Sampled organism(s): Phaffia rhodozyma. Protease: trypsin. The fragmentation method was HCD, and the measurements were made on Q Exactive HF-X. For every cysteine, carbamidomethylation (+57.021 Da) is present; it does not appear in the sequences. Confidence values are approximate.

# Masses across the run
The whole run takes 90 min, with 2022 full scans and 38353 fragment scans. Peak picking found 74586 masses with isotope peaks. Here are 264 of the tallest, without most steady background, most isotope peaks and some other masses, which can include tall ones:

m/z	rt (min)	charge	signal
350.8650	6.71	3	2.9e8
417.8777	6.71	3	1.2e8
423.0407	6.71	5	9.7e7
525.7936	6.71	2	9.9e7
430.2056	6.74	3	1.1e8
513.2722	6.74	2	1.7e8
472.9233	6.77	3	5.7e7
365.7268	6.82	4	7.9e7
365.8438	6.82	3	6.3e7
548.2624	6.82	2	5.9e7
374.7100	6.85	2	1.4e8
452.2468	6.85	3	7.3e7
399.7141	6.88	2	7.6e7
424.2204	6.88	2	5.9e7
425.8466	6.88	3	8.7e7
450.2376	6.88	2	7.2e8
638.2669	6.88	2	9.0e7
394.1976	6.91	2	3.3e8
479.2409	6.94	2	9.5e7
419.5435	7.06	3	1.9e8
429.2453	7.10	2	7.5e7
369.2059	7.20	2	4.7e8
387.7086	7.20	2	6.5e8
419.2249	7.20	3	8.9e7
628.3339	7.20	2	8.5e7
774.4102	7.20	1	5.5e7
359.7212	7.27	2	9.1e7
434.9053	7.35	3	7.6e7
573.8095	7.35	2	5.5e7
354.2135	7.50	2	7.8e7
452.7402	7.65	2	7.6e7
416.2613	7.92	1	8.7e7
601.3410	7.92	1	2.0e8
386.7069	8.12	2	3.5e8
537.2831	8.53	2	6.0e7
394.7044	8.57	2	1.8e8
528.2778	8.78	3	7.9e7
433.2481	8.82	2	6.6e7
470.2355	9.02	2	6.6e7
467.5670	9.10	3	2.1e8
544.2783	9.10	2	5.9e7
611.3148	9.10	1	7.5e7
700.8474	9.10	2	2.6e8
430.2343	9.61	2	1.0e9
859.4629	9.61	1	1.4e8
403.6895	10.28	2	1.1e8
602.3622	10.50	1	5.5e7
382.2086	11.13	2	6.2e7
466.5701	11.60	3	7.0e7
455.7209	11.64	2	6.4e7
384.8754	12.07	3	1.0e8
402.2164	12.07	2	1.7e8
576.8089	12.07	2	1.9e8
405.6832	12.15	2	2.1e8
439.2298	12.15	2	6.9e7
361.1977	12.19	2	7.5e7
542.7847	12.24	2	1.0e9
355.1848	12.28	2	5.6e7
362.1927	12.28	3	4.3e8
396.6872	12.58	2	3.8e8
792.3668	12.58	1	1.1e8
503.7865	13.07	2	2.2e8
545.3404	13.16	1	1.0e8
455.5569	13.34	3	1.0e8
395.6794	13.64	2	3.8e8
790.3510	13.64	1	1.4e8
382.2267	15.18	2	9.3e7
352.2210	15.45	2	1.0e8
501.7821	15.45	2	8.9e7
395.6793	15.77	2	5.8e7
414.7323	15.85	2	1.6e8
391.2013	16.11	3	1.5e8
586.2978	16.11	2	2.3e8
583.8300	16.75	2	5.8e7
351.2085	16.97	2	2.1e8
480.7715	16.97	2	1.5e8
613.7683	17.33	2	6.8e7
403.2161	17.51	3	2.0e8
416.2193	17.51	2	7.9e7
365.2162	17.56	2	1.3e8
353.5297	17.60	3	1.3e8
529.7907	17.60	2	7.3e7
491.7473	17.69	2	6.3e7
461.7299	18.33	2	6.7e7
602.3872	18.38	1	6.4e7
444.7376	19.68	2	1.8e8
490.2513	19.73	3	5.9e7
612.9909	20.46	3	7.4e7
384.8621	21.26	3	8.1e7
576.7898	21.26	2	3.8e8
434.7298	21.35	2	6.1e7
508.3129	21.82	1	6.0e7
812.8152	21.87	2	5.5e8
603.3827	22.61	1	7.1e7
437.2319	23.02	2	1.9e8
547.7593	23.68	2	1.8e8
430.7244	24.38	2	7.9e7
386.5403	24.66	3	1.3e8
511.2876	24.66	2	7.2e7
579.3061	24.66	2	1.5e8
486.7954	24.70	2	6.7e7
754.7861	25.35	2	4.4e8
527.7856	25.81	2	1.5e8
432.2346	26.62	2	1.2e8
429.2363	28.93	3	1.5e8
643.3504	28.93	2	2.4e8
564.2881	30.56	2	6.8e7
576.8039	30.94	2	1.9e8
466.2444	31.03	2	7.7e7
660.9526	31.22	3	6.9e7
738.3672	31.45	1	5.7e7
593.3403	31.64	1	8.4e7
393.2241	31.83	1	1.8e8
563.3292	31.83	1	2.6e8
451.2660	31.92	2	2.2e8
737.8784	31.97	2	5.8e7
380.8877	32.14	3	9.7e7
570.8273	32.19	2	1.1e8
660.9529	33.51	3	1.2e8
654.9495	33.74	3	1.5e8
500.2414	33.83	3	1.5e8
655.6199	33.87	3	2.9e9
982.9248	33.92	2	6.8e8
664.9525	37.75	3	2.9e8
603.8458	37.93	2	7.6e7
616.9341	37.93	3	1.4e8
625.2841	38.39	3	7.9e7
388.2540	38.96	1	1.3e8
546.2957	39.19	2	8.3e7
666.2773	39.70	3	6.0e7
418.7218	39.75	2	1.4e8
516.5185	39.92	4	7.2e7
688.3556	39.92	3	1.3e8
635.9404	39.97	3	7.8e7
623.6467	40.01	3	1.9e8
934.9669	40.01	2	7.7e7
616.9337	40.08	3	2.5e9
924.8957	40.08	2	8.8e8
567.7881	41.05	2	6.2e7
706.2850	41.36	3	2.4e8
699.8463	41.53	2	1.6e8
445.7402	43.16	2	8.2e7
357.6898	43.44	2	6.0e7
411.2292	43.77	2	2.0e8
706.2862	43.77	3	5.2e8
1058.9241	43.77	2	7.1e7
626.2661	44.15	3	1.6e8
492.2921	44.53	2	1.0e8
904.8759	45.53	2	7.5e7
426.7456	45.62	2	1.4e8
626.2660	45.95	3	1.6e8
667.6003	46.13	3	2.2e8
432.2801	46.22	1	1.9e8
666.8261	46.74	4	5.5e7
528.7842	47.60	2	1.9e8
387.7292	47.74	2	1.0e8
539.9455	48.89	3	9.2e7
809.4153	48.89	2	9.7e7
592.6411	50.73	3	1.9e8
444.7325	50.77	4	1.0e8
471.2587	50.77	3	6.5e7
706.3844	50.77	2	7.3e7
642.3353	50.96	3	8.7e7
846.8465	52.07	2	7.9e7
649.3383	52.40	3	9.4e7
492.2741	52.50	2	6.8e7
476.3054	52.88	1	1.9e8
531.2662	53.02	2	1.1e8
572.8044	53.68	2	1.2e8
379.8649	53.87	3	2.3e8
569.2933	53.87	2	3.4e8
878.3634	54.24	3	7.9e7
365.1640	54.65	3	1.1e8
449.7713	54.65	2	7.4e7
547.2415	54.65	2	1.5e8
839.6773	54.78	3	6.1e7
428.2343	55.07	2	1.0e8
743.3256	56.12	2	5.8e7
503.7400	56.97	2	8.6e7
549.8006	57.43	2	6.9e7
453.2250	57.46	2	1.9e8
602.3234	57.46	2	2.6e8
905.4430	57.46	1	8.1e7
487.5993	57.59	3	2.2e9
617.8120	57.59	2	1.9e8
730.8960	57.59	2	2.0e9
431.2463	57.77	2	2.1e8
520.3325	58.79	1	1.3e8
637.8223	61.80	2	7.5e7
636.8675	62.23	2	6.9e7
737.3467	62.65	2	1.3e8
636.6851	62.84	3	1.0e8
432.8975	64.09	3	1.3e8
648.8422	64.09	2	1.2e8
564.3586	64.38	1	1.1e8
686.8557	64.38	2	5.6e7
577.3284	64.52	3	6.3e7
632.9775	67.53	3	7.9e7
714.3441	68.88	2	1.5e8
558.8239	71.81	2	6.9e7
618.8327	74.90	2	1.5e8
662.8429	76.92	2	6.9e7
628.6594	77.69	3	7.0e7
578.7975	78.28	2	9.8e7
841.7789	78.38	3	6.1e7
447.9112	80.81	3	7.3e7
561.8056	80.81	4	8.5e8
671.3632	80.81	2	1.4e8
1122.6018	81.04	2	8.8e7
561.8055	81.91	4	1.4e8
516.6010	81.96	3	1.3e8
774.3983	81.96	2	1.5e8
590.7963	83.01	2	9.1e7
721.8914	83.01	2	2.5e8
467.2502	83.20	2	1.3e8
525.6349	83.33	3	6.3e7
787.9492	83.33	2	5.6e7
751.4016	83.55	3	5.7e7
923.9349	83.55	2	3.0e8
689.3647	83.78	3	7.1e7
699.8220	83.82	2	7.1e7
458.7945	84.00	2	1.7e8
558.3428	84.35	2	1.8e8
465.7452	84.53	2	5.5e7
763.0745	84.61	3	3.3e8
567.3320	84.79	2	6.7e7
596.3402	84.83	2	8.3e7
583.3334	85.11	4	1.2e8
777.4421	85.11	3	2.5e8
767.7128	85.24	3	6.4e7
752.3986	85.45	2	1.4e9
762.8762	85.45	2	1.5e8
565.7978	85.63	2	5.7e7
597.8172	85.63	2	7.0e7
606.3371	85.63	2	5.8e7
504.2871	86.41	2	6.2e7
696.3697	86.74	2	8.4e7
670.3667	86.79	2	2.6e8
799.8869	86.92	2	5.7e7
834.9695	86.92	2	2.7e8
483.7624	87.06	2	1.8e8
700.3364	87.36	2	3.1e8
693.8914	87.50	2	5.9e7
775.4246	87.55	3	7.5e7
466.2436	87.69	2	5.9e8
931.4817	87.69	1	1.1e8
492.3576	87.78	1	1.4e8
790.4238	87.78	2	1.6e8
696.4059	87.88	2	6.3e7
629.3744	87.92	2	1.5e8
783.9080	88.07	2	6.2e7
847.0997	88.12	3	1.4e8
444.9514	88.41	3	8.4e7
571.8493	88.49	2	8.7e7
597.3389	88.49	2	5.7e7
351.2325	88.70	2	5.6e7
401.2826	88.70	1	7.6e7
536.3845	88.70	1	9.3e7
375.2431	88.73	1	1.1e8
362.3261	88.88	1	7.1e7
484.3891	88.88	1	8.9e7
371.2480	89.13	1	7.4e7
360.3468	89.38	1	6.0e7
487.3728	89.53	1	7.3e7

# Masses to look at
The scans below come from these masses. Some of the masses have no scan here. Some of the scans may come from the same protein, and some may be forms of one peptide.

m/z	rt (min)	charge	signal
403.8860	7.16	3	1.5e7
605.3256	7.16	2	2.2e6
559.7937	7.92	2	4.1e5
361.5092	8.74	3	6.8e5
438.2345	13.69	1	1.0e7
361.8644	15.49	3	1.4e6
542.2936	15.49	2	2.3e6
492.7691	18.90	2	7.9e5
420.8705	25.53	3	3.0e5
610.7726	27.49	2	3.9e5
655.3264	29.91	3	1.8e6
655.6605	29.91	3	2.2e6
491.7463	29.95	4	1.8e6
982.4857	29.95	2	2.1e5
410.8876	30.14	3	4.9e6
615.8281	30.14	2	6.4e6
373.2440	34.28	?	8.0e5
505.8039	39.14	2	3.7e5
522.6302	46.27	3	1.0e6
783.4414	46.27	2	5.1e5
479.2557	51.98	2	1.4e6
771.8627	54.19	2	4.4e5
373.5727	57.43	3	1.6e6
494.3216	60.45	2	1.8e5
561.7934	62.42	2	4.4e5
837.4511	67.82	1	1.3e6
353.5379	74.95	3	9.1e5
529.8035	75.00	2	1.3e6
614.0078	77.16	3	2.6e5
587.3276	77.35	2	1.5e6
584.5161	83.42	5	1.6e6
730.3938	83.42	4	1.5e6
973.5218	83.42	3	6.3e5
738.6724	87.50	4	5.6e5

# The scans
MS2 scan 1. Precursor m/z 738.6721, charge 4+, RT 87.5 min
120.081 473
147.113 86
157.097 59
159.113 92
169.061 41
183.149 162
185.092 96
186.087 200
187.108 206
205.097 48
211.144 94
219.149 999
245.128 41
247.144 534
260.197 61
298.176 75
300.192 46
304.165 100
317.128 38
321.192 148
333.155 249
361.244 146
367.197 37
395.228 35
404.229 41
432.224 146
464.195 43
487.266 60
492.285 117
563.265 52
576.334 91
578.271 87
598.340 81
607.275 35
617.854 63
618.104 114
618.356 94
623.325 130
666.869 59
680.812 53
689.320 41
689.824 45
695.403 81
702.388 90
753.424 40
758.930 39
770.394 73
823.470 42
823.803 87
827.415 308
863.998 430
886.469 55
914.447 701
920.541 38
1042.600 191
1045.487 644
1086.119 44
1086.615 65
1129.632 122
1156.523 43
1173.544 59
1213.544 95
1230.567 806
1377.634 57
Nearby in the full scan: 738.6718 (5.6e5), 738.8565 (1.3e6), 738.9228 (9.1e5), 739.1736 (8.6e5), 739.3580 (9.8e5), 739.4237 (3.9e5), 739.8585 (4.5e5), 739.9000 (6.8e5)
Peak identities: 598.340 -> y10++, 666.869 -> y11++, 702.388 -> y12++, 758.930 -> y13++, 863.998 -> y15++, 576.334 -> y15+++, 920.541 -> y16++, 1042.600 -> y18++, 695.403 -> y18+++, 1086.119 -> y19++, 1129.632 -> y20++, 753.424 -> y20+++, 823.470 -> y22+++, 187.108 -> b2, 300.192 -> b3, 159.113 -> a2, 298.176 -> int(LPS), 395.228 -> int(LPSP), 120.081 -> imm F, 823.803 -> y22+++ isotope, 1086.615 -> y19++ isotope
Suggested sequence: SVLPSPISSPFLPLIAHPVCQRPALVR
ID confidence: good
Probable co-eluting peptide: VFGQMSGFMMTLK, 2+, precursor 738.86. Ions: 147.113 -> y1, 247.144 -> b2, 260.197 -> y2, 304.165 -> b3, 361.244 -> y3, 432.224 -> b4, 492.285 -> y4, 563.265 -> b5, 623.325 -> y5, 770.394 -> y6, 827.415 -> y7, 914.447 -> y8, 1045.487 -> y9, 1173.544 -> y10, 1230.567 -> y11, 1377.634 -> y12

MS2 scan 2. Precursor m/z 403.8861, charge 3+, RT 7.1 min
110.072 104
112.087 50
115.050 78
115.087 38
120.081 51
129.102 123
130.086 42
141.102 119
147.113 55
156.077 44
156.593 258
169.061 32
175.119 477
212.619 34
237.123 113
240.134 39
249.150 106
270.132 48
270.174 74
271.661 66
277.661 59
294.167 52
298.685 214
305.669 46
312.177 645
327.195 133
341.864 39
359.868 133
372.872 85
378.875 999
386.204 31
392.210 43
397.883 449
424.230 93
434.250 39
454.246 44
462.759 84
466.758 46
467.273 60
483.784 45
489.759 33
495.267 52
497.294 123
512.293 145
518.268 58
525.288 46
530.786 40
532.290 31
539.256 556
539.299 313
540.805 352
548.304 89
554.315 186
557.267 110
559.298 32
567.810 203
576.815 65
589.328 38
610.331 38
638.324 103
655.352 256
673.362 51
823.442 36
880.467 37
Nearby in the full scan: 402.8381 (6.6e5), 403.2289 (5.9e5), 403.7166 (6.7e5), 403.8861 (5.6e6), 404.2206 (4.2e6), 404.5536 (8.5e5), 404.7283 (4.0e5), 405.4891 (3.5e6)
Peak identities: 175.119 -> y1, 312.177 -> y2, 156.593 -> y2++, 554.315 -> y3, 277.661 -> y3++, 327.195 -> y4++, 462.759 -> y6++, 512.293 -> y7++, 341.864 -> y7+++, 540.805 -> y8++, 557.267 -> b5, 518.268 -> b8++, 294.167 -> y2-H2O, 454.246 -> y6-NH3++, 532.290 -> y8-NH3++, 169.061 -> b2-H2O, 424.230 -> b4-H2O, 212.619 -> b4-H2O++, 539.256 -> b5-H2O, 270.132 -> b5-H2O++, 638.324 -> b6-H2O, 880.467 -> b7-H2O, 397.883 -> p-H2O+++, 110.072 -> imm H, 112.087 -> imm R-NH3
Suggested sequence: EGVRDVK(+114.04)HR
ID confidence: firm

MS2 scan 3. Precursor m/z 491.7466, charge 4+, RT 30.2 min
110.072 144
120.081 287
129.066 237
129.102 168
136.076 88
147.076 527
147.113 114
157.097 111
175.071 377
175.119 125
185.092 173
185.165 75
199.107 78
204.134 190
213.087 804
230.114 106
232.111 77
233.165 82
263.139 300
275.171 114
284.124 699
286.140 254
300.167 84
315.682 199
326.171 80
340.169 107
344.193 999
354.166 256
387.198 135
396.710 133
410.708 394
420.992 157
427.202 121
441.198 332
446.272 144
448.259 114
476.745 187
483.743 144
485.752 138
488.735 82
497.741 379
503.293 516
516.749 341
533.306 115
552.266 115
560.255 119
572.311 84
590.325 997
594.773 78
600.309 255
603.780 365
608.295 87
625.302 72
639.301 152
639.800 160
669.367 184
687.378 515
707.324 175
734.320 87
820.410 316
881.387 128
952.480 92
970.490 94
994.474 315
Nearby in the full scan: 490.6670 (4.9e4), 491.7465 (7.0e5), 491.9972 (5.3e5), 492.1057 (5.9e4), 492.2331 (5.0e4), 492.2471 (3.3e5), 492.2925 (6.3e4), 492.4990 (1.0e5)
Peak identities: 147.113 -> y1, 204.134 -> y2, 446.272 -> y3, 503.293 -> y4, 590.325 -> y5, 687.378 -> y6, 344.193 -> y6++, 970.490 -> y9, 485.752 -> y9++, 175.071 -> b2, 734.320 -> b7, 881.387 -> b8, 441.198 -> b8++, 994.474 -> b9, 497.741 -> b9++, 603.780 -> b11++, 639.301 -> b12++, 129.102 -> y1-H2O, 572.311 -> y5-H2O, 669.367 -> y6-H2O, 952.480 -> y9-H2O, 476.745 -> y9-H2O++, 488.735 -> b9-H2O++, 594.773 -> b11-H2O++, 147.076 -> a2, 157.097 -> int(SP-CO), 185.092 -> int(SP), 199.107 -> int(PT), 213.087 -> int(PD), 284.124 -> int(PDA), 286.140 -> int(SPT), 300.167 -> int(GK(+114.04)), 326.171 -> int(LPD), 387.198 -> int(SGK(+114.04)), 560.255 -> int(PTHSH), 707.324 -> int(PTHSHF), 110.072 -> imm H, 120.081 -> imm F, 639.800 -> b12++ isotope
Suggested sequence: SSPTHSHFLPDAPSGK(+114.04)GK
ID confidence: firm

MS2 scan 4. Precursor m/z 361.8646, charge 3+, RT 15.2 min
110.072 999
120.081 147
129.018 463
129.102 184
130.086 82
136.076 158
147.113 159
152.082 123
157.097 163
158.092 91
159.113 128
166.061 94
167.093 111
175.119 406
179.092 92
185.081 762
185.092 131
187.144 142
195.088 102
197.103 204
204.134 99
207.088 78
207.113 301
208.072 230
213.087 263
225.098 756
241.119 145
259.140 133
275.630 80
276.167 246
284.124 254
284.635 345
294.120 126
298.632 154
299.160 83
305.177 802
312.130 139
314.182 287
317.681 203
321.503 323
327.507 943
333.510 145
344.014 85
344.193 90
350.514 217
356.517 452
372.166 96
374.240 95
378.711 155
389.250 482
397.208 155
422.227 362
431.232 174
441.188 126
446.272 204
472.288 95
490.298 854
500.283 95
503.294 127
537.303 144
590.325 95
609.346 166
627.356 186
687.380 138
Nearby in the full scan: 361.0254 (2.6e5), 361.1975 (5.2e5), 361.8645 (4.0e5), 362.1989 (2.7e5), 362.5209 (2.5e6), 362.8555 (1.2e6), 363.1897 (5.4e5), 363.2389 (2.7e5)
Compared with scan 3, the neutral mass is about 880.39 Da lighter. Recurring here: that scan's y1, y2, y3, y4, y5, y6 and y6++.
Peak identities: 147.113 -> y1, 204.134 -> y2, 446.272 -> y3, 503.294 -> y4, 590.325 -> y5, 687.380 -> y6, 344.193 -> y6++, 397.208 -> b4, 129.102 -> y1-H2O, 130.086 -> y1-NH3
Suggested sequence: LPDAPSGK(+114.04)GK
ID confidence: good

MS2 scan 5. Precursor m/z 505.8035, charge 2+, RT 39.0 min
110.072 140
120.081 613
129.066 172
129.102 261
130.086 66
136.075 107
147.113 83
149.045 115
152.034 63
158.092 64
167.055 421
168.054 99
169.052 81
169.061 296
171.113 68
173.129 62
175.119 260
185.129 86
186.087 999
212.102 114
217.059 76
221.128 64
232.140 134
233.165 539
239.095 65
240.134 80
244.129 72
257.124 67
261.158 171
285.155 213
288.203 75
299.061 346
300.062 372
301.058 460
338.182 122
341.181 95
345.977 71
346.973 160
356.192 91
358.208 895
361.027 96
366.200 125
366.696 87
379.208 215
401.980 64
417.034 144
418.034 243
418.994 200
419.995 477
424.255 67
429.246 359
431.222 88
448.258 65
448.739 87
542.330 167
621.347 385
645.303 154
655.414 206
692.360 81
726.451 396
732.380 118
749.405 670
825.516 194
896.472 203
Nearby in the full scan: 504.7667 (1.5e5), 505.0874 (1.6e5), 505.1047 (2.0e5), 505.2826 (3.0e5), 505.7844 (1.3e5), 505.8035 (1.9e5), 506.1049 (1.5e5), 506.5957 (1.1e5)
Peak identities: 147.113 -> y1, 261.158 -> y2, 358.208 -> y3, 429.246 -> y4, 542.330 -> y5, 655.414 -> y6, 726.451 -> y7, 825.516 -> y8, 186.087 -> b2, 285.155 -> b3, 356.192 -> b4, 129.102 -> y1-H2O, 130.086 -> y1-NH3, 244.129 -> y2-NH3, 341.181 -> y3-NH3, 169.061 -> b2-NH3, 338.182 -> b4-H2O, 158.092 -> a2
Suggested sequence: GQVALIAPNK
ID confidence: firm

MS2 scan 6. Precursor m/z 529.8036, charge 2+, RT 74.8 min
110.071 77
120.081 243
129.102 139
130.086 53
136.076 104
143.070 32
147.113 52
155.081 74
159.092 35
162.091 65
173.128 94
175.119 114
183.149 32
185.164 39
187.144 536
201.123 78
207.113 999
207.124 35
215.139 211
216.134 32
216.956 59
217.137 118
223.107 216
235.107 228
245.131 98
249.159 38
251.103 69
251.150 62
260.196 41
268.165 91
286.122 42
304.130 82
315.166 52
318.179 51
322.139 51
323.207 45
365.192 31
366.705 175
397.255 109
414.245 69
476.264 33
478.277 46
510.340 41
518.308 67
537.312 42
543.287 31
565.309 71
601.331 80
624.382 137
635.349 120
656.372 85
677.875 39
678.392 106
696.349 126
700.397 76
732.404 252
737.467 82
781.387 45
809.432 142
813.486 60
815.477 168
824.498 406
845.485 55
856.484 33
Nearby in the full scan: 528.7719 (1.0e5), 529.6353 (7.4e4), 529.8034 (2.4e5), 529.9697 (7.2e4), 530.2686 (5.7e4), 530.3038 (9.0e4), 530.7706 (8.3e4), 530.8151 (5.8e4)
Peak identities: 147.113 -> y1, 260.196 -> y2, 397.255 -> y3, 510.340 -> y4, 624.382 -> y5, 737.467 -> y6, 824.498 -> y7, 235.107 -> b2, 322.139 -> b3, 129.102 -> y1-H2O, 130.086 -> y1-NH3, 304.130 -> b3-H2O, 207.113 -> a2, 315.166 -> int(SLN), 365.192 -> int(NLH), 478.277 -> int(LNLH), 110.071 -> imm H, 120.081 -> imm F
Suggested sequence: SFSLNLHLK
ID confidence: firm

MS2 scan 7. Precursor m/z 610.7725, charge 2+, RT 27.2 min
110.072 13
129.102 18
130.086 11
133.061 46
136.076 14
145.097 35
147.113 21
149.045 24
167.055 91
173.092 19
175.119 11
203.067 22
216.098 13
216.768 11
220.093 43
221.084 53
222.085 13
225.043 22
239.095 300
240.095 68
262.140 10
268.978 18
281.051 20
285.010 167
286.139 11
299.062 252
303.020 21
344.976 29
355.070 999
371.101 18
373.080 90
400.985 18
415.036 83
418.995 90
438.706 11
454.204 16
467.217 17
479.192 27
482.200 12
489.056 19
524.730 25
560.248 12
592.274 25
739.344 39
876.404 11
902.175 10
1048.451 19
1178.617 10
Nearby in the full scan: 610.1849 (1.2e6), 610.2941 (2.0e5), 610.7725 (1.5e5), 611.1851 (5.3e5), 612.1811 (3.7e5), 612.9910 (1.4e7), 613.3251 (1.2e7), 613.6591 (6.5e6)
Peak identities: 147.113 -> y1, 262.140 -> y2, 479.192 -> y4, 592.274 -> y5, 739.344 -> y6, 876.404 -> y7, 438.706 -> y7++, 467.217 -> y8++, 1048.451 -> y9, 524.730 -> y9++, 560.248 -> y10++, 173.092 -> b2, 482.200 -> b5, 129.102 -> y1-H2O, 130.086 -> y1-NH3, 145.097 -> a2, 454.204 -> a5, 110.072 -> imm H
Suggested sequence: TADGHFLGCDK
ID confidence: good

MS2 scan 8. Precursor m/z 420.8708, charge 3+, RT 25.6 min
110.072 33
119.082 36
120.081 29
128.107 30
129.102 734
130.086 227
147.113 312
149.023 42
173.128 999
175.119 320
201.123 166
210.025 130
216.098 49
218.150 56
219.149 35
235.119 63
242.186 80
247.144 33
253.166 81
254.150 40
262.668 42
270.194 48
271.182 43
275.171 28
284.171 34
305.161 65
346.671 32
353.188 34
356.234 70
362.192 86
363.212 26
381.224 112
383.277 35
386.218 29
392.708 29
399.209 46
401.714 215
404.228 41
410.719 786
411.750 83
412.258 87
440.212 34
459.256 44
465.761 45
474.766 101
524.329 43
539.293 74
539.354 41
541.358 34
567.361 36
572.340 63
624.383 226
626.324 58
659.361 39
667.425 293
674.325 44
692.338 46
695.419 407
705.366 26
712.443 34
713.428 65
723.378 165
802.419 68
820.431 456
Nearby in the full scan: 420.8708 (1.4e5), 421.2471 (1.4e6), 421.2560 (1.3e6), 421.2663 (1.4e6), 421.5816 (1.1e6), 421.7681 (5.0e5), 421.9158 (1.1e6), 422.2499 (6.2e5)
Peak identities: 175.119 -> y1, 399.209 -> y3, 659.361 -> y5, 110.072 -> imm H, 120.081 -> imm F
Suggested sequence: TQNEEFIHSR
ID confidence: good
Probable co-eluting peptide: LRLPSGAK, 2+, precursor 421.27. Ions: 147.113 -> y1, 218.150 -> y2, 270.194 -> b2, 275.171 -> y3, 383.277 -> b3, 459.256 -> y5, 567.361 -> b5, 572.340 -> y6, 624.383 -> b6, 695.419 -> b7

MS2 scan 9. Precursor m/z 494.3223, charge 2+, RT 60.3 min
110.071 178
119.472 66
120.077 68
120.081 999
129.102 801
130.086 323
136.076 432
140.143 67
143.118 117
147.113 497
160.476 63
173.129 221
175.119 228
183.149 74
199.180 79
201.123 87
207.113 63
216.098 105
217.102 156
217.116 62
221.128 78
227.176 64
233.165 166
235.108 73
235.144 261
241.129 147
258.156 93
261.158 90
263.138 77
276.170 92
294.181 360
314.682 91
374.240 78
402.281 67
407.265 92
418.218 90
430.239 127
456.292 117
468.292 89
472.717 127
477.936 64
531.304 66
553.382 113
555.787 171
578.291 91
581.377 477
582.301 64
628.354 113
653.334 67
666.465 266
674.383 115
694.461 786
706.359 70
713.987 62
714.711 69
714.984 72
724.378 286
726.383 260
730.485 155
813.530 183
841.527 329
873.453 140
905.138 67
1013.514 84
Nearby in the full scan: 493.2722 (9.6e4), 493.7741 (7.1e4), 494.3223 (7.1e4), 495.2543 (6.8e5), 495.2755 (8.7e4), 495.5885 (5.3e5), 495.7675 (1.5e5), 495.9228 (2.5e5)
Peak identities: 147.113 -> y1, 294.181 -> y2, 407.265 -> y3, 730.485 -> y6, 258.156 -> b2, 468.292 -> b4, 581.377 -> b5, 694.461 -> b6, 841.527 -> b7, 129.102 -> y1-H2O, 130.086 -> y1-NH3, 276.170 -> y2-H2O, 241.129 -> b2-NH3, 553.382 -> a5, 666.465 -> a6, 813.530 -> a7, 120.081 -> imm F
Suggested sequence: TRPILLFK
ID confidence: firm

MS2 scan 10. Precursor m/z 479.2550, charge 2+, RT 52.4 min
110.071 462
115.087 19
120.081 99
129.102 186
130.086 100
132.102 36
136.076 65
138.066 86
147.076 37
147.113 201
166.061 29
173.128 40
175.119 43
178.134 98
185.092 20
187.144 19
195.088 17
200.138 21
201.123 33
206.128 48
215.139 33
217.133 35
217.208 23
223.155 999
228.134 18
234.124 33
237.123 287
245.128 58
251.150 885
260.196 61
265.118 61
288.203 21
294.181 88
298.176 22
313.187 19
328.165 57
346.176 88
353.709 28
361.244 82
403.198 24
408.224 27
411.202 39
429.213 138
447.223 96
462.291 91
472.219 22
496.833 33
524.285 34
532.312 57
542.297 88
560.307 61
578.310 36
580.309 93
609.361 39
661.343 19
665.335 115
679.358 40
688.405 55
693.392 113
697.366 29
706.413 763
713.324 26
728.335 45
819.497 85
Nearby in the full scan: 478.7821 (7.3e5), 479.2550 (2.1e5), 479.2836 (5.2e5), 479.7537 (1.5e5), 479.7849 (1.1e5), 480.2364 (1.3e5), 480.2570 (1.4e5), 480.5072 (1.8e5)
Peak identities: 147.113 -> y1, 294.181 -> y2, 408.224 -> y3, 580.309 -> y5, 693.392 -> y6, 265.118 -> b2, 129.102 -> y1-H2O, 130.086 -> y1-NH3, 237.123 -> a2, 120.081 -> imm F, 136.076 -> imm Y
Suggested sequence: TYITANFK
ID confidence: fair
Probable co-eluting peptide: HLPFTTLK, 2+, precursor 478.78. Ions: 251.150 -> b2, 260.196 -> y2, 361.244 -> y3, 462.291 -> y4, 609.361 -> y5, 697.366 -> b6, 706.413 -> y6, 819.497 -> y7

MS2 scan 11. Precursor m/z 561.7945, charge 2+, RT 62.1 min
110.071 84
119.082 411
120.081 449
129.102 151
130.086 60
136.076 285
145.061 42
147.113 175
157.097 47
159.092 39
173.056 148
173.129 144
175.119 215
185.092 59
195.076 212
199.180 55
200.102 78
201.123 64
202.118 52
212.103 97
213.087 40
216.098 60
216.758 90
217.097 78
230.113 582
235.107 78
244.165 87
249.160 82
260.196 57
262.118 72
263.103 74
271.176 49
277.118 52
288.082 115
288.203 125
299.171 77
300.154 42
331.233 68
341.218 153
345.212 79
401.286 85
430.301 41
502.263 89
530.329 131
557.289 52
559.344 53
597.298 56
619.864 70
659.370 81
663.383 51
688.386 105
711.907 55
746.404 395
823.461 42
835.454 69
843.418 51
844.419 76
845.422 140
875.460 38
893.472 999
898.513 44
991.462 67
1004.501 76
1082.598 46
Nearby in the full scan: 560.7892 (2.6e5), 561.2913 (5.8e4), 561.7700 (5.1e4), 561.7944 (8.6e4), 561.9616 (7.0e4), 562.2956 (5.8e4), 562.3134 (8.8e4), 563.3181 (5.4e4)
Peak identities: 175.119 -> y1, 288.203 -> y2, 401.286 -> y3, 530.329 -> y4, 659.370 -> y5, 746.404 -> y6, 893.472 -> y7, 230.113 -> b2, 271.176 -> y2-NH3, 875.460 -> y7-H2O, 1004.501 -> y8-NH3, 502.263 -> y8-H2O++, 212.103 -> b2-H2O, 213.087 -> b2-NH3, 202.118 -> a2, 217.097 -> int(FS-H2O), 235.107 -> int(FS), 120.081 -> imm F
Suggested sequence: TQFSEELIR
ID confidence: firm
Probable co-eluting peptide: DGDFEEVALK, 2+, precursor 561.77. Ions: 147.113 -> y1, 173.056 -> b2, 260.196 -> y2, 288.082 -> b3, 331.233 -> y3, 430.301 -> y4, 559.344 -> y5, 688.386 -> y6, 835.454 -> y7

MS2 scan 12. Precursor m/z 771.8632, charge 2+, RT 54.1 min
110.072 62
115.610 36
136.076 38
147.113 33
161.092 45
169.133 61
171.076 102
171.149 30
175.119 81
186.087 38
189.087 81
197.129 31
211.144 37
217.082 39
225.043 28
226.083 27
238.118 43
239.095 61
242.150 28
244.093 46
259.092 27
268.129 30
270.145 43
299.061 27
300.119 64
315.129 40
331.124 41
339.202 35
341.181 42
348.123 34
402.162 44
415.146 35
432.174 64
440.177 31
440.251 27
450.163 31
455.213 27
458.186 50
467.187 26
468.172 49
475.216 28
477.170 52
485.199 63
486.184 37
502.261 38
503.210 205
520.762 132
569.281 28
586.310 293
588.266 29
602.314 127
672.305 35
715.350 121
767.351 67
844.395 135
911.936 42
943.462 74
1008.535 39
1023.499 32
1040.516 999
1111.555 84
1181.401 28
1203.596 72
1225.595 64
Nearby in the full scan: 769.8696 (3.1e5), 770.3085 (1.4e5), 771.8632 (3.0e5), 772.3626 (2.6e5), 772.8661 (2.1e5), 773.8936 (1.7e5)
Peak identities: 175.119 -> y1, 586.310 -> y4, 715.350 -> y5, 844.395 -> y6, 943.462 -> y7, 1040.516 -> y8, 520.762 -> y8++, 1111.555 -> y9, 1225.595 -> y10, 189.087 -> b2, 432.174 -> b4, 503.210 -> b5, 569.281 -> y4-NH3, 171.076 -> b2-H2O, 300.119 -> b3-H2O, 415.146 -> b4-NH3, 485.199 -> b5-H2O, 486.184 -> b5-NH3, 161.092 -> a2, 475.216 -> a5, 169.133 -> int(PV-CO), 186.087 -> int(NA), 197.129 -> int(PV), 217.082 -> int(SE), 226.083 -> int(EN-H2O), 244.093 -> int(EN), 259.092 -> int(EE), 315.129 -> int(ENA), 331.124 -> int(SEN), 402.162 -> int(SENA), 455.213 -> int(PVEE)
Suggested sequence: TSENAPVEEPWQR
ID confidence: firm

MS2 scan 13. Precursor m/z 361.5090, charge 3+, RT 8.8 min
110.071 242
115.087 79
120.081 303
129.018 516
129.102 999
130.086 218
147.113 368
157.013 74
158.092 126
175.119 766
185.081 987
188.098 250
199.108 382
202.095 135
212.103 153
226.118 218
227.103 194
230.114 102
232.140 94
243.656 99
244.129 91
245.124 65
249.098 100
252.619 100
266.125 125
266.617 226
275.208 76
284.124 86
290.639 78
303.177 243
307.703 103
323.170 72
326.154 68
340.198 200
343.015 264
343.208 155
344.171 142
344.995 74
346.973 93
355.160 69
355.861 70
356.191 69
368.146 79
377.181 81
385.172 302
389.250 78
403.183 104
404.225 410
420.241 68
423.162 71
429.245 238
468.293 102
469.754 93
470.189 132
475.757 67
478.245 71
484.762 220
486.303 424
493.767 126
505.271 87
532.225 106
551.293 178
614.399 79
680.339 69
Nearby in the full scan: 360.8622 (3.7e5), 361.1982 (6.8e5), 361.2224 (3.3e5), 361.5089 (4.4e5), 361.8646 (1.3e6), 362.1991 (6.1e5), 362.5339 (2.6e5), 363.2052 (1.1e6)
Peak identities: 175.119 -> y1, 232.140 -> y2, 303.177 -> y3, 404.225 -> y4, 551.293 -> y5, 680.339 -> y6, 266.125 -> b2, 403.183 -> b3, 202.095 -> b3++, 532.225 -> b4, 266.617 -> b4++, 158.092 -> y1-NH3, 249.098 -> b2-NH3, 385.172 -> b3-H2O, 212.103 -> int(TAG-H2O), 230.114 -> int(TAG), 377.181 -> int(FTAG), 110.071 -> imm H, 120.081 -> imm F
Suggested sequence: HQHEFTAGR
ID confidence: firm

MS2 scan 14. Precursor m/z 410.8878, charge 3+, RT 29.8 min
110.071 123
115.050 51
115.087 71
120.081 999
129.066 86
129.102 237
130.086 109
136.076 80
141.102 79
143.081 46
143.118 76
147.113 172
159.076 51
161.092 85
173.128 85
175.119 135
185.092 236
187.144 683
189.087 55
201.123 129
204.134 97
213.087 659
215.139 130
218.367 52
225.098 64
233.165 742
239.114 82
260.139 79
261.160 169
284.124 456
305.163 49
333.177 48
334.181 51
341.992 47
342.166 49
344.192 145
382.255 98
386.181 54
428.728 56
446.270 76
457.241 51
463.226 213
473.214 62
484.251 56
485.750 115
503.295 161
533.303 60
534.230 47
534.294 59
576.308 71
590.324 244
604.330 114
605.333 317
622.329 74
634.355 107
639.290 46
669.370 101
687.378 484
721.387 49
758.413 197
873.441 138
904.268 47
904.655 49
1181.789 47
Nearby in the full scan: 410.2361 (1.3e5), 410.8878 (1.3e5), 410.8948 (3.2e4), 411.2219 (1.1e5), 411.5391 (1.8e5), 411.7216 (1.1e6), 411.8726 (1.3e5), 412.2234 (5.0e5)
Against scan 4, this peptide measures about 147.07 Da heavier. Recurring here: scan 4's y1, y2, y3, y4, y5, y6 and y6++.
Peak identities: 147.113 -> y1, 204.134 -> y2, 446.270 -> y3, 503.295 -> y4, 590.324 -> y5, 687.378 -> y6, 344.192 -> y6++, 758.413 -> y7, 873.441 -> y8, 485.750 -> y9++, 261.160 -> b2, 129.102 -> y1-H2O, 130.086 -> y1-NH3, 669.370 -> y6-H2O, 233.165 -> a2, 185.092 -> int(PS), 213.087 -> int(PD), 284.124 -> int(PDA), 484.251 -> int(PSGK(+114.04)), 120.081 -> imm F
Suggested sequence: FLPDAPSGK(+114.04)GK
ID confidence: firm

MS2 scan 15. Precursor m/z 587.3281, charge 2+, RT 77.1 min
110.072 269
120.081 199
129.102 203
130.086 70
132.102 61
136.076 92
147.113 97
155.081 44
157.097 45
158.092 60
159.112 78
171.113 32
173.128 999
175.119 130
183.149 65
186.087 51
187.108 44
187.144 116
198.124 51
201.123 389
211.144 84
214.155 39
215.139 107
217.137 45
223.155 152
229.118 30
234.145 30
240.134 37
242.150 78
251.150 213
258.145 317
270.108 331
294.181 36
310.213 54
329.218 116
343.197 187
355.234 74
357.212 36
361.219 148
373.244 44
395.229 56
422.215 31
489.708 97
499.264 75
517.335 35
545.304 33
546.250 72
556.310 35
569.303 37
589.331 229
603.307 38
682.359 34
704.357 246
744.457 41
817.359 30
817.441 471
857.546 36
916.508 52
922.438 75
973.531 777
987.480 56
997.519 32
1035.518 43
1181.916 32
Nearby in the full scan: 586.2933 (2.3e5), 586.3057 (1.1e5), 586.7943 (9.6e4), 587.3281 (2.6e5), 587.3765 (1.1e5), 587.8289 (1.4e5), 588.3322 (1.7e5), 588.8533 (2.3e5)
Peak identities: 175.119 -> y1, 361.219 -> y3, 589.331 -> y5, 704.357 -> y6, 817.441 -> y7, 916.508 -> y8, 973.531 -> y9, 201.123 -> b2, 258.145 -> b3, 357.212 -> b4, 158.092 -> y1-NH3, 240.134 -> b3-H2O, 173.128 -> a2, 329.218 -> a4, 129.102 -> int(VG-CO), 157.097 -> int(VG), 159.112 -> int(SV-CO), 187.108 -> int(SV), 229.118 -> int(LD)
Suggested sequence: TVGVLDLDSVR
ID confidence: firm

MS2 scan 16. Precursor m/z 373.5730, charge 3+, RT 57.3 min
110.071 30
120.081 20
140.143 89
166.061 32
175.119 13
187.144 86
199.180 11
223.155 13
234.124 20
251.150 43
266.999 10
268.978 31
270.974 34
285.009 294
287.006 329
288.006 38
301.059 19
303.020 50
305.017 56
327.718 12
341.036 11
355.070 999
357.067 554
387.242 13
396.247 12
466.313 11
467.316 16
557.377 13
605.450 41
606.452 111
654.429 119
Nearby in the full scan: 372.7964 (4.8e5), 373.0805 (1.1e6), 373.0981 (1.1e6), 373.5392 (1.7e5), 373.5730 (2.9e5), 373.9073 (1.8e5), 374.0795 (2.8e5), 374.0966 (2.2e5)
Peak identities: 175.119 -> y1, 557.377 -> y5, 654.429 -> y6, 327.718 -> y6++, 396.247 -> y7++, 187.144 -> a2, 110.071 -> imm H
Suggested sequence: TIIHPGVILR
ID confidence: good

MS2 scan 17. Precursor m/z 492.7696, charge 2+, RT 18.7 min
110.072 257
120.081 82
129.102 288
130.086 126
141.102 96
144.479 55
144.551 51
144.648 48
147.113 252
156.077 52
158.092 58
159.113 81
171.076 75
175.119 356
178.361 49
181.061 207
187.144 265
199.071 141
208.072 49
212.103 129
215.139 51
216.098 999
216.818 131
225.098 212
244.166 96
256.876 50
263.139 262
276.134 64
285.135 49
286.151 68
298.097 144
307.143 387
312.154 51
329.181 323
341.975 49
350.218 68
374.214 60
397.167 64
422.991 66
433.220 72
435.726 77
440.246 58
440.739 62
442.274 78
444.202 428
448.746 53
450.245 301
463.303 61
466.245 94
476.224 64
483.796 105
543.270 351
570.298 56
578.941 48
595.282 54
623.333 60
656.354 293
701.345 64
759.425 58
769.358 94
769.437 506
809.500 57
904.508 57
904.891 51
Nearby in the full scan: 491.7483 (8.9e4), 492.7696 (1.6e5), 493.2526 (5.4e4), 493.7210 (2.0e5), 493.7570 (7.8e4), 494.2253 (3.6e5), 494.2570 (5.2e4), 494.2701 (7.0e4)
Peak identities: 147.113 -> y1, 307.143 -> y2, 444.202 -> y3, 543.270 -> y4, 656.354 -> y5, 769.437 -> y6, 216.098 -> b2, 329.181 -> b3, 129.102 -> y1-H2O, 130.086 -> y1-NH3, 440.739 -> y7-NH3++, 199.071 -> b2-NH3, 312.154 -> b3-NH3, 298.097 -> int(HC), 350.218 -> int(LVH), 397.167 -> int(VHC), 463.303 -> int(LLVH), 110.072 -> imm H
Suggested sequence: SQLLVHCK
ID confidence: firm

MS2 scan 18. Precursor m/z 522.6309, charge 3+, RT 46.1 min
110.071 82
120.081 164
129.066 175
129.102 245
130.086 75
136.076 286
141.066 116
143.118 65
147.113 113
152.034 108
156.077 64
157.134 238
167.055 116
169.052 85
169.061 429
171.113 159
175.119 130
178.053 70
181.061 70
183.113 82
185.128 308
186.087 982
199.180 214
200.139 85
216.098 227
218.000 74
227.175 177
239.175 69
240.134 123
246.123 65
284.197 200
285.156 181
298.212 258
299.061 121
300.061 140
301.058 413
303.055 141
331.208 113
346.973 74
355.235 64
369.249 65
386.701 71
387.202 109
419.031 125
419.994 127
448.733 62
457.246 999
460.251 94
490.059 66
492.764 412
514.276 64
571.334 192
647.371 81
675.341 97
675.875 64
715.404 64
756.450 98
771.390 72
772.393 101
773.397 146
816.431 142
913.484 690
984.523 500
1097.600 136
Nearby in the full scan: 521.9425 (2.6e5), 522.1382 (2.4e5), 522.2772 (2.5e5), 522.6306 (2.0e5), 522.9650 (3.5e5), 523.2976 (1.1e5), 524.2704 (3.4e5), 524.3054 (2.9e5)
Against scan 5, the neutral mass is about 555.28 Da heavier. The peaks in common include that scan's b2 and b3. Shifted by that mass: that scan's y2 to 816.431 (y6 here), y3 to 913.484 (y7 here), y4 to 984.523 (y8 here), y5 to 1097.600 (y9 here).
Peak identities: 175.119 -> y1, 331.208 -> y3, 460.251 -> y4, 816.431 -> y6, 913.484 -> y7, 457.246 -> y7++, 984.523 -> y8, 492.764 -> y8++, 1097.600 -> y9, 186.087 -> b2, 285.156 -> b3, 448.733 -> y7-NH3++, 169.061 -> b2-NH3, 143.118 -> int(VA-CO), 157.134 -> int(AL-CO), 171.113 -> int(VA), 185.128 -> int(AL), 199.180 -> int(LI-CO), 227.175 -> int(LI), 284.197 -> int(VAL), 298.212 -> int(ALI), 369.249 -> int(ALIA)
Suggested sequence: GQVALIAPNK(+114.04)EGVR
ID confidence: firm

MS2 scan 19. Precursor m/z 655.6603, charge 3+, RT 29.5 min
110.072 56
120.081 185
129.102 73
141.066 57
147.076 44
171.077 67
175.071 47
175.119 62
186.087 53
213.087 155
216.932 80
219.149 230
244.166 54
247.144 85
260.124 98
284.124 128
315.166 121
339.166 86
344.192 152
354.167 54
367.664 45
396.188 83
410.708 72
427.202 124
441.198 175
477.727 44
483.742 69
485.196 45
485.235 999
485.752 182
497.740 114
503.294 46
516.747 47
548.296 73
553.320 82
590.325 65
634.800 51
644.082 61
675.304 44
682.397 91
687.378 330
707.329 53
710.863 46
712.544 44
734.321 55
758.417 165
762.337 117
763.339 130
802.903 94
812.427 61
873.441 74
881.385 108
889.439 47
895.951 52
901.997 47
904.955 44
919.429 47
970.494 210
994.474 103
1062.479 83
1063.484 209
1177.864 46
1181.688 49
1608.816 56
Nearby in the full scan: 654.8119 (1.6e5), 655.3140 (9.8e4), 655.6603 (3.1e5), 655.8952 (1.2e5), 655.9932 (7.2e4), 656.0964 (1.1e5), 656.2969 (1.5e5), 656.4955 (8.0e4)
Peak identities: 503.294 -> y4, 590.325 -> y5, 687.378 -> y6, 344.192 -> y6++, 758.417 -> y7, 873.441 -> y8, 970.494 -> y9, 485.752 -> y9++, 175.071 -> b2, 734.321 -> b7, 367.664 -> b7++, 881.385 -> b8, 441.198 -> b8++, 994.474 -> b9, 497.740 -> b9++, 129.102 -> y1-H2O, 147.076 -> a2, 284.124 -> int(PDA), 707.329 -> int(PTHSHF), 110.072 -> imm H, 120.081 -> imm F
Suggested sequence: SSPTHSHFLPDAPSGK(+114.04)GK with an M+1 precursor
ID confidence: good
Also possible: SSPTHSHFLPDAPSGKGK(+114.04) with an M+1 precursor [speculative]

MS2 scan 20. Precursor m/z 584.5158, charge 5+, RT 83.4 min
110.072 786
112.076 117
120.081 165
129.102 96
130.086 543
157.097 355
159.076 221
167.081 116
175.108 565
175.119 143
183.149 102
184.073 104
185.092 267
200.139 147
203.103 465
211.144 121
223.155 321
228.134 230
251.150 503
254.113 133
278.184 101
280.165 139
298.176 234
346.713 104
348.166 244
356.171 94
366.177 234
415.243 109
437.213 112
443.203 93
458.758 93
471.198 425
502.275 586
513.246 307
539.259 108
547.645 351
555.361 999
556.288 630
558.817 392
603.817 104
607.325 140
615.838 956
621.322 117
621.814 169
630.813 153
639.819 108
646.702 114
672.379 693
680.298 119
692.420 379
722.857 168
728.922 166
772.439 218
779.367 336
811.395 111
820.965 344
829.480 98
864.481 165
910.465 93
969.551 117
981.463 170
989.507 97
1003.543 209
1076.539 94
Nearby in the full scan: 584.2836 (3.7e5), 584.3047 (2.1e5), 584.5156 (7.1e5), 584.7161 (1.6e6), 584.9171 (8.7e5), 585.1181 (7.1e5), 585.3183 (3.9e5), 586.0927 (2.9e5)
Peak identities: 175.119 -> y1, 555.361 -> y5, 278.184 -> y5++, 692.420 -> y6, 346.713 -> y6++, 829.480 -> y7, 415.243 -> y7++, 458.758 -> y8++, 1003.543 -> y9, 502.275 -> y9++, 558.817 -> y10++, 615.838 -> y11++, 672.379 -> y12++, 728.922 -> y13++, 772.439 -> y14++, 820.965 -> y15++, 547.645 -> y15+++, 864.481 -> y16++, 969.551 -> y18++, 646.702 -> y18+++, 203.103 -> b2, 981.463 -> b9, 639.819 -> b12++, 607.325 -> y11-NH3++, 185.092 -> b2-H2O, 630.813 -> b12-H2O++, 722.857 -> b14-H2O++, 175.108 -> a2, 159.076 -> int(TG), 183.149 -> int(PL-CO), 200.139 -> int(LN-CO), 211.144 -> int(PL), 223.155 -> int(LH-CO), 228.134 -> int(LN), 251.150 -> int(LH), 280.165 -> int(PLS-H2O), 298.176 -> int(PLS), 366.177 -> int(DLH), 110.072 -> imm H
Suggested sequence: TTGEQDLHVPLSPSILNISSHHPVLAR
ID confidence: firm

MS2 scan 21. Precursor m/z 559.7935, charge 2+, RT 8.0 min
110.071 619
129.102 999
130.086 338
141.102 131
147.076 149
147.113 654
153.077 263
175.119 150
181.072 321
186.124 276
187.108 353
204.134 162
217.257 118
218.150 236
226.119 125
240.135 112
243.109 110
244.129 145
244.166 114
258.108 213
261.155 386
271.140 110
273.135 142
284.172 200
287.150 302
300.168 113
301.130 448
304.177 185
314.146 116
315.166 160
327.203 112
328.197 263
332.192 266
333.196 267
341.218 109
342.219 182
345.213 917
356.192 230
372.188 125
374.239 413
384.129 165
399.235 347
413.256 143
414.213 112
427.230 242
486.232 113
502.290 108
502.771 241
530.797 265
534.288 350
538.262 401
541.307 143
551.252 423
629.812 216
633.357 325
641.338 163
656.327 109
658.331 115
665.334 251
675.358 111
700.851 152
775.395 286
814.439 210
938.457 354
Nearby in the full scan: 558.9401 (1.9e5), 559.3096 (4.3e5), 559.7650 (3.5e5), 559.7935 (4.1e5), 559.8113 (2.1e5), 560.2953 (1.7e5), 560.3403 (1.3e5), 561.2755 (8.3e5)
Peak identities: 147.113 -> y1, 534.288 -> y5, 633.357 -> y6, 502.771 -> y8++, 486.232 -> b4, 129.102 -> y1-H2O, 130.086 -> y1-NH3
Suggested sequence: GGEK(+114.04)VSSNVK
ID confidence: good

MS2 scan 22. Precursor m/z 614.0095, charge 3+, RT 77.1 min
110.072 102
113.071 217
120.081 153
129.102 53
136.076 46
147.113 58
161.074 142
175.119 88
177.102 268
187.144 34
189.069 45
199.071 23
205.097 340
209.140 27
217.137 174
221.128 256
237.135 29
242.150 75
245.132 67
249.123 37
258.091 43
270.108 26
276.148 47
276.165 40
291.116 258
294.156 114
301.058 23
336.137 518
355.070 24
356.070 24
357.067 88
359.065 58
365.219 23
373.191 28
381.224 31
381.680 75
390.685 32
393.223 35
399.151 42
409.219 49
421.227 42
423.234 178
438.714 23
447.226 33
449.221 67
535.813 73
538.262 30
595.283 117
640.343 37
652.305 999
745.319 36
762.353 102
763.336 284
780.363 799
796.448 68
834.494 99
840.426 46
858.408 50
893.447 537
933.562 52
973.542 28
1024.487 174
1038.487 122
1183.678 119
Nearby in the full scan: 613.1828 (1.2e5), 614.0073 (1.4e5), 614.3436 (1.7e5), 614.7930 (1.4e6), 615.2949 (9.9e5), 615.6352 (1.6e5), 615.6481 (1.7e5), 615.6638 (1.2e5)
Peak identities: none made
Suggested sequence: no reliable match

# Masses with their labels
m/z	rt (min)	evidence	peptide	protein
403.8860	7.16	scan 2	EGVRDVK(+114.04)HR	Arrestin-like N-terminal domain-containing protein (A0A0F7SUH4)
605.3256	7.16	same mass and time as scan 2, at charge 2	EGVRDVK(+114.04)HR	Arrestin-like N-terminal domain-containing protein (A0A0F7SUH4)
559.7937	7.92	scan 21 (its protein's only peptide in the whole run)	GGEK(+114.04)VSSNVK	Uncharacterized protein (A0A0F7SPH1) (rests on one peptide)
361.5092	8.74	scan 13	HQHEFTAGR	Ubiquitin-protein ligase molybdopterin-converting factor (A0A0F7SIN1)
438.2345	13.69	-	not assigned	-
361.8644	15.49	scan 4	LPDAPSGK(+114.04)GK	Arrestin-like N-terminal domain-containing protein (A0A0F7SUH4)
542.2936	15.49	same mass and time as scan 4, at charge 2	LPDAPSGK(+114.04)GK	Arrestin-like N-terminal domain-containing protein (A0A0F7SUH4)
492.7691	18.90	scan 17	SQLLVHCK	Ubiquitin-protein ligase molybdopterin-converting factor (A0A0F7SIN1)
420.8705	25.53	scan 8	TQNEEFIHSR	Predicted signal transduction protein (A0A0F7SEY5)
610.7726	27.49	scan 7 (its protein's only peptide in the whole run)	TADGHFLGCDK	Predicted actin-bundling protein (A0A0F7SHB3) (rests on one peptide)
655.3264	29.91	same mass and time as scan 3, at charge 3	SSPTHSHFLPDAPSGK(+114.04)GK	Arrestin-like N-terminal domain-containing protein (A0A0F7SUH4)
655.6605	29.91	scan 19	SSPTHSHFLPDAPSGK(+114.04)GK with an M+1 precursor (site uncertain)	Arrestin-like N-terminal domain-containing protein (A0A0F7SUH4)
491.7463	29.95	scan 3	SSPTHSHFLPDAPSGK(+114.04)GK	Arrestin-like N-terminal domain-containing protein (A0A0F7SUH4)
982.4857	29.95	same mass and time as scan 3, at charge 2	SSPTHSHFLPDAPSGK(+114.04)GK	Arrestin-like N-terminal domain-containing protein (A0A0F7SUH4)
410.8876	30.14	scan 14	FLPDAPSGK(+114.04)GK	Arrestin-like N-terminal domain-containing protein (A0A0F7SUH4)
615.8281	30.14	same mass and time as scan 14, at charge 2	FLPDAPSGK(+114.04)GK	Arrestin-like N-terminal domain-containing protein (A0A0F7SUH4)
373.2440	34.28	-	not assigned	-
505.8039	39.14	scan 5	GQVALIAPNK	Arrestin-like N-terminal domain-containing protein (A0A0F7SUH4)
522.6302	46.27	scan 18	GQVALIAPNK(+114.04)EGVR	Arrestin-like N-terminal domain-containing protein (A0A0F7SUH4)
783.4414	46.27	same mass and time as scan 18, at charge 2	GQVALIAPNK(+114.04)EGVR	Arrestin-like N-terminal domain-containing protein (A0A0F7SUH4)
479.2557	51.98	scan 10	TYITANFK (uncertain)	Predicted signal transduction protein (A0A0F7SEY5), if the peptide is right
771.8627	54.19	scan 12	TSENAPVEEPWQR	Arrestin-like N-terminal domain-containing protein (A0A0F7SUH4)
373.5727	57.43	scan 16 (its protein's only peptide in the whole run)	TIIHPGVILR	Dynactin subunit 5 (A0A0F7SKR5) (rests on one peptide)
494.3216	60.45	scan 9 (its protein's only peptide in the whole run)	TRPILLFK	Uncharacterized protein (A0A0F7SYN0) (rests on one peptide)
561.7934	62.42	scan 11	TQFSEELIR	Ubiquitin-protein ligase molybdopterin-converting factor (A0A0F7SIN1)
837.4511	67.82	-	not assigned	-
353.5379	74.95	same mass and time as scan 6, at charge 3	SFSLNLHLK	Arrestin-like N-terminal domain-containing protein (A0A0F7SUH4)
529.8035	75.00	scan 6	SFSLNLHLK	Arrestin-like N-terminal domain-containing protein (A0A0F7SUH4)
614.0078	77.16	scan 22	not assigned	-
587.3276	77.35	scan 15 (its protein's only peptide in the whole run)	TVGVLDLDSVR	E (A0A0F7SPE3) (rests on one peptide)
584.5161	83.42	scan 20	TTGEQDLHVPLSPSILNISSHHPVLAR	Arrestin-like N-terminal domain-containing protein (A0A0F7SUH4)
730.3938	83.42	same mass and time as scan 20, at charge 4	TTGEQDLHVPLSPSILNISSHHPVLAR	Arrestin-like N-terminal domain-containing protein (A0A0F7SUH4)
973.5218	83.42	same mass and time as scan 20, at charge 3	TTGEQDLHVPLSPSILNISSHHPVLAR	Arrestin-like N-terminal domain-containing protein (A0A0F7SUH4)
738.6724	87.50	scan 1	SVLPSPISSPFLPLIAHPVCQRPALVR	Ubiquitin-protein ligase molybdopterin-converting factor (A0A0F7SIN1)

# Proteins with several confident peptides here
- Scans 1, 11, 13 and 17: 4 peptides of Ubiquitin-protein ligase molybdopterin-converting factor (A0A0F7SIN1, Phaffia rhodozyma). These scans cover residues 109-117, 243-250, 425-451 and 474-482 of its 515 residues.
- Scans 2, 3, 4, 5, 6, 12, 14, 18, 19 and 20: 9 peptides of Arrestin-like N-terminal domain-containing protein (A0A0F7SUH4, Phaffia rhodozyma). These scans cover residues 41-59, 76-88, 127-144, 328-354 and 388-396 of its 486 residues.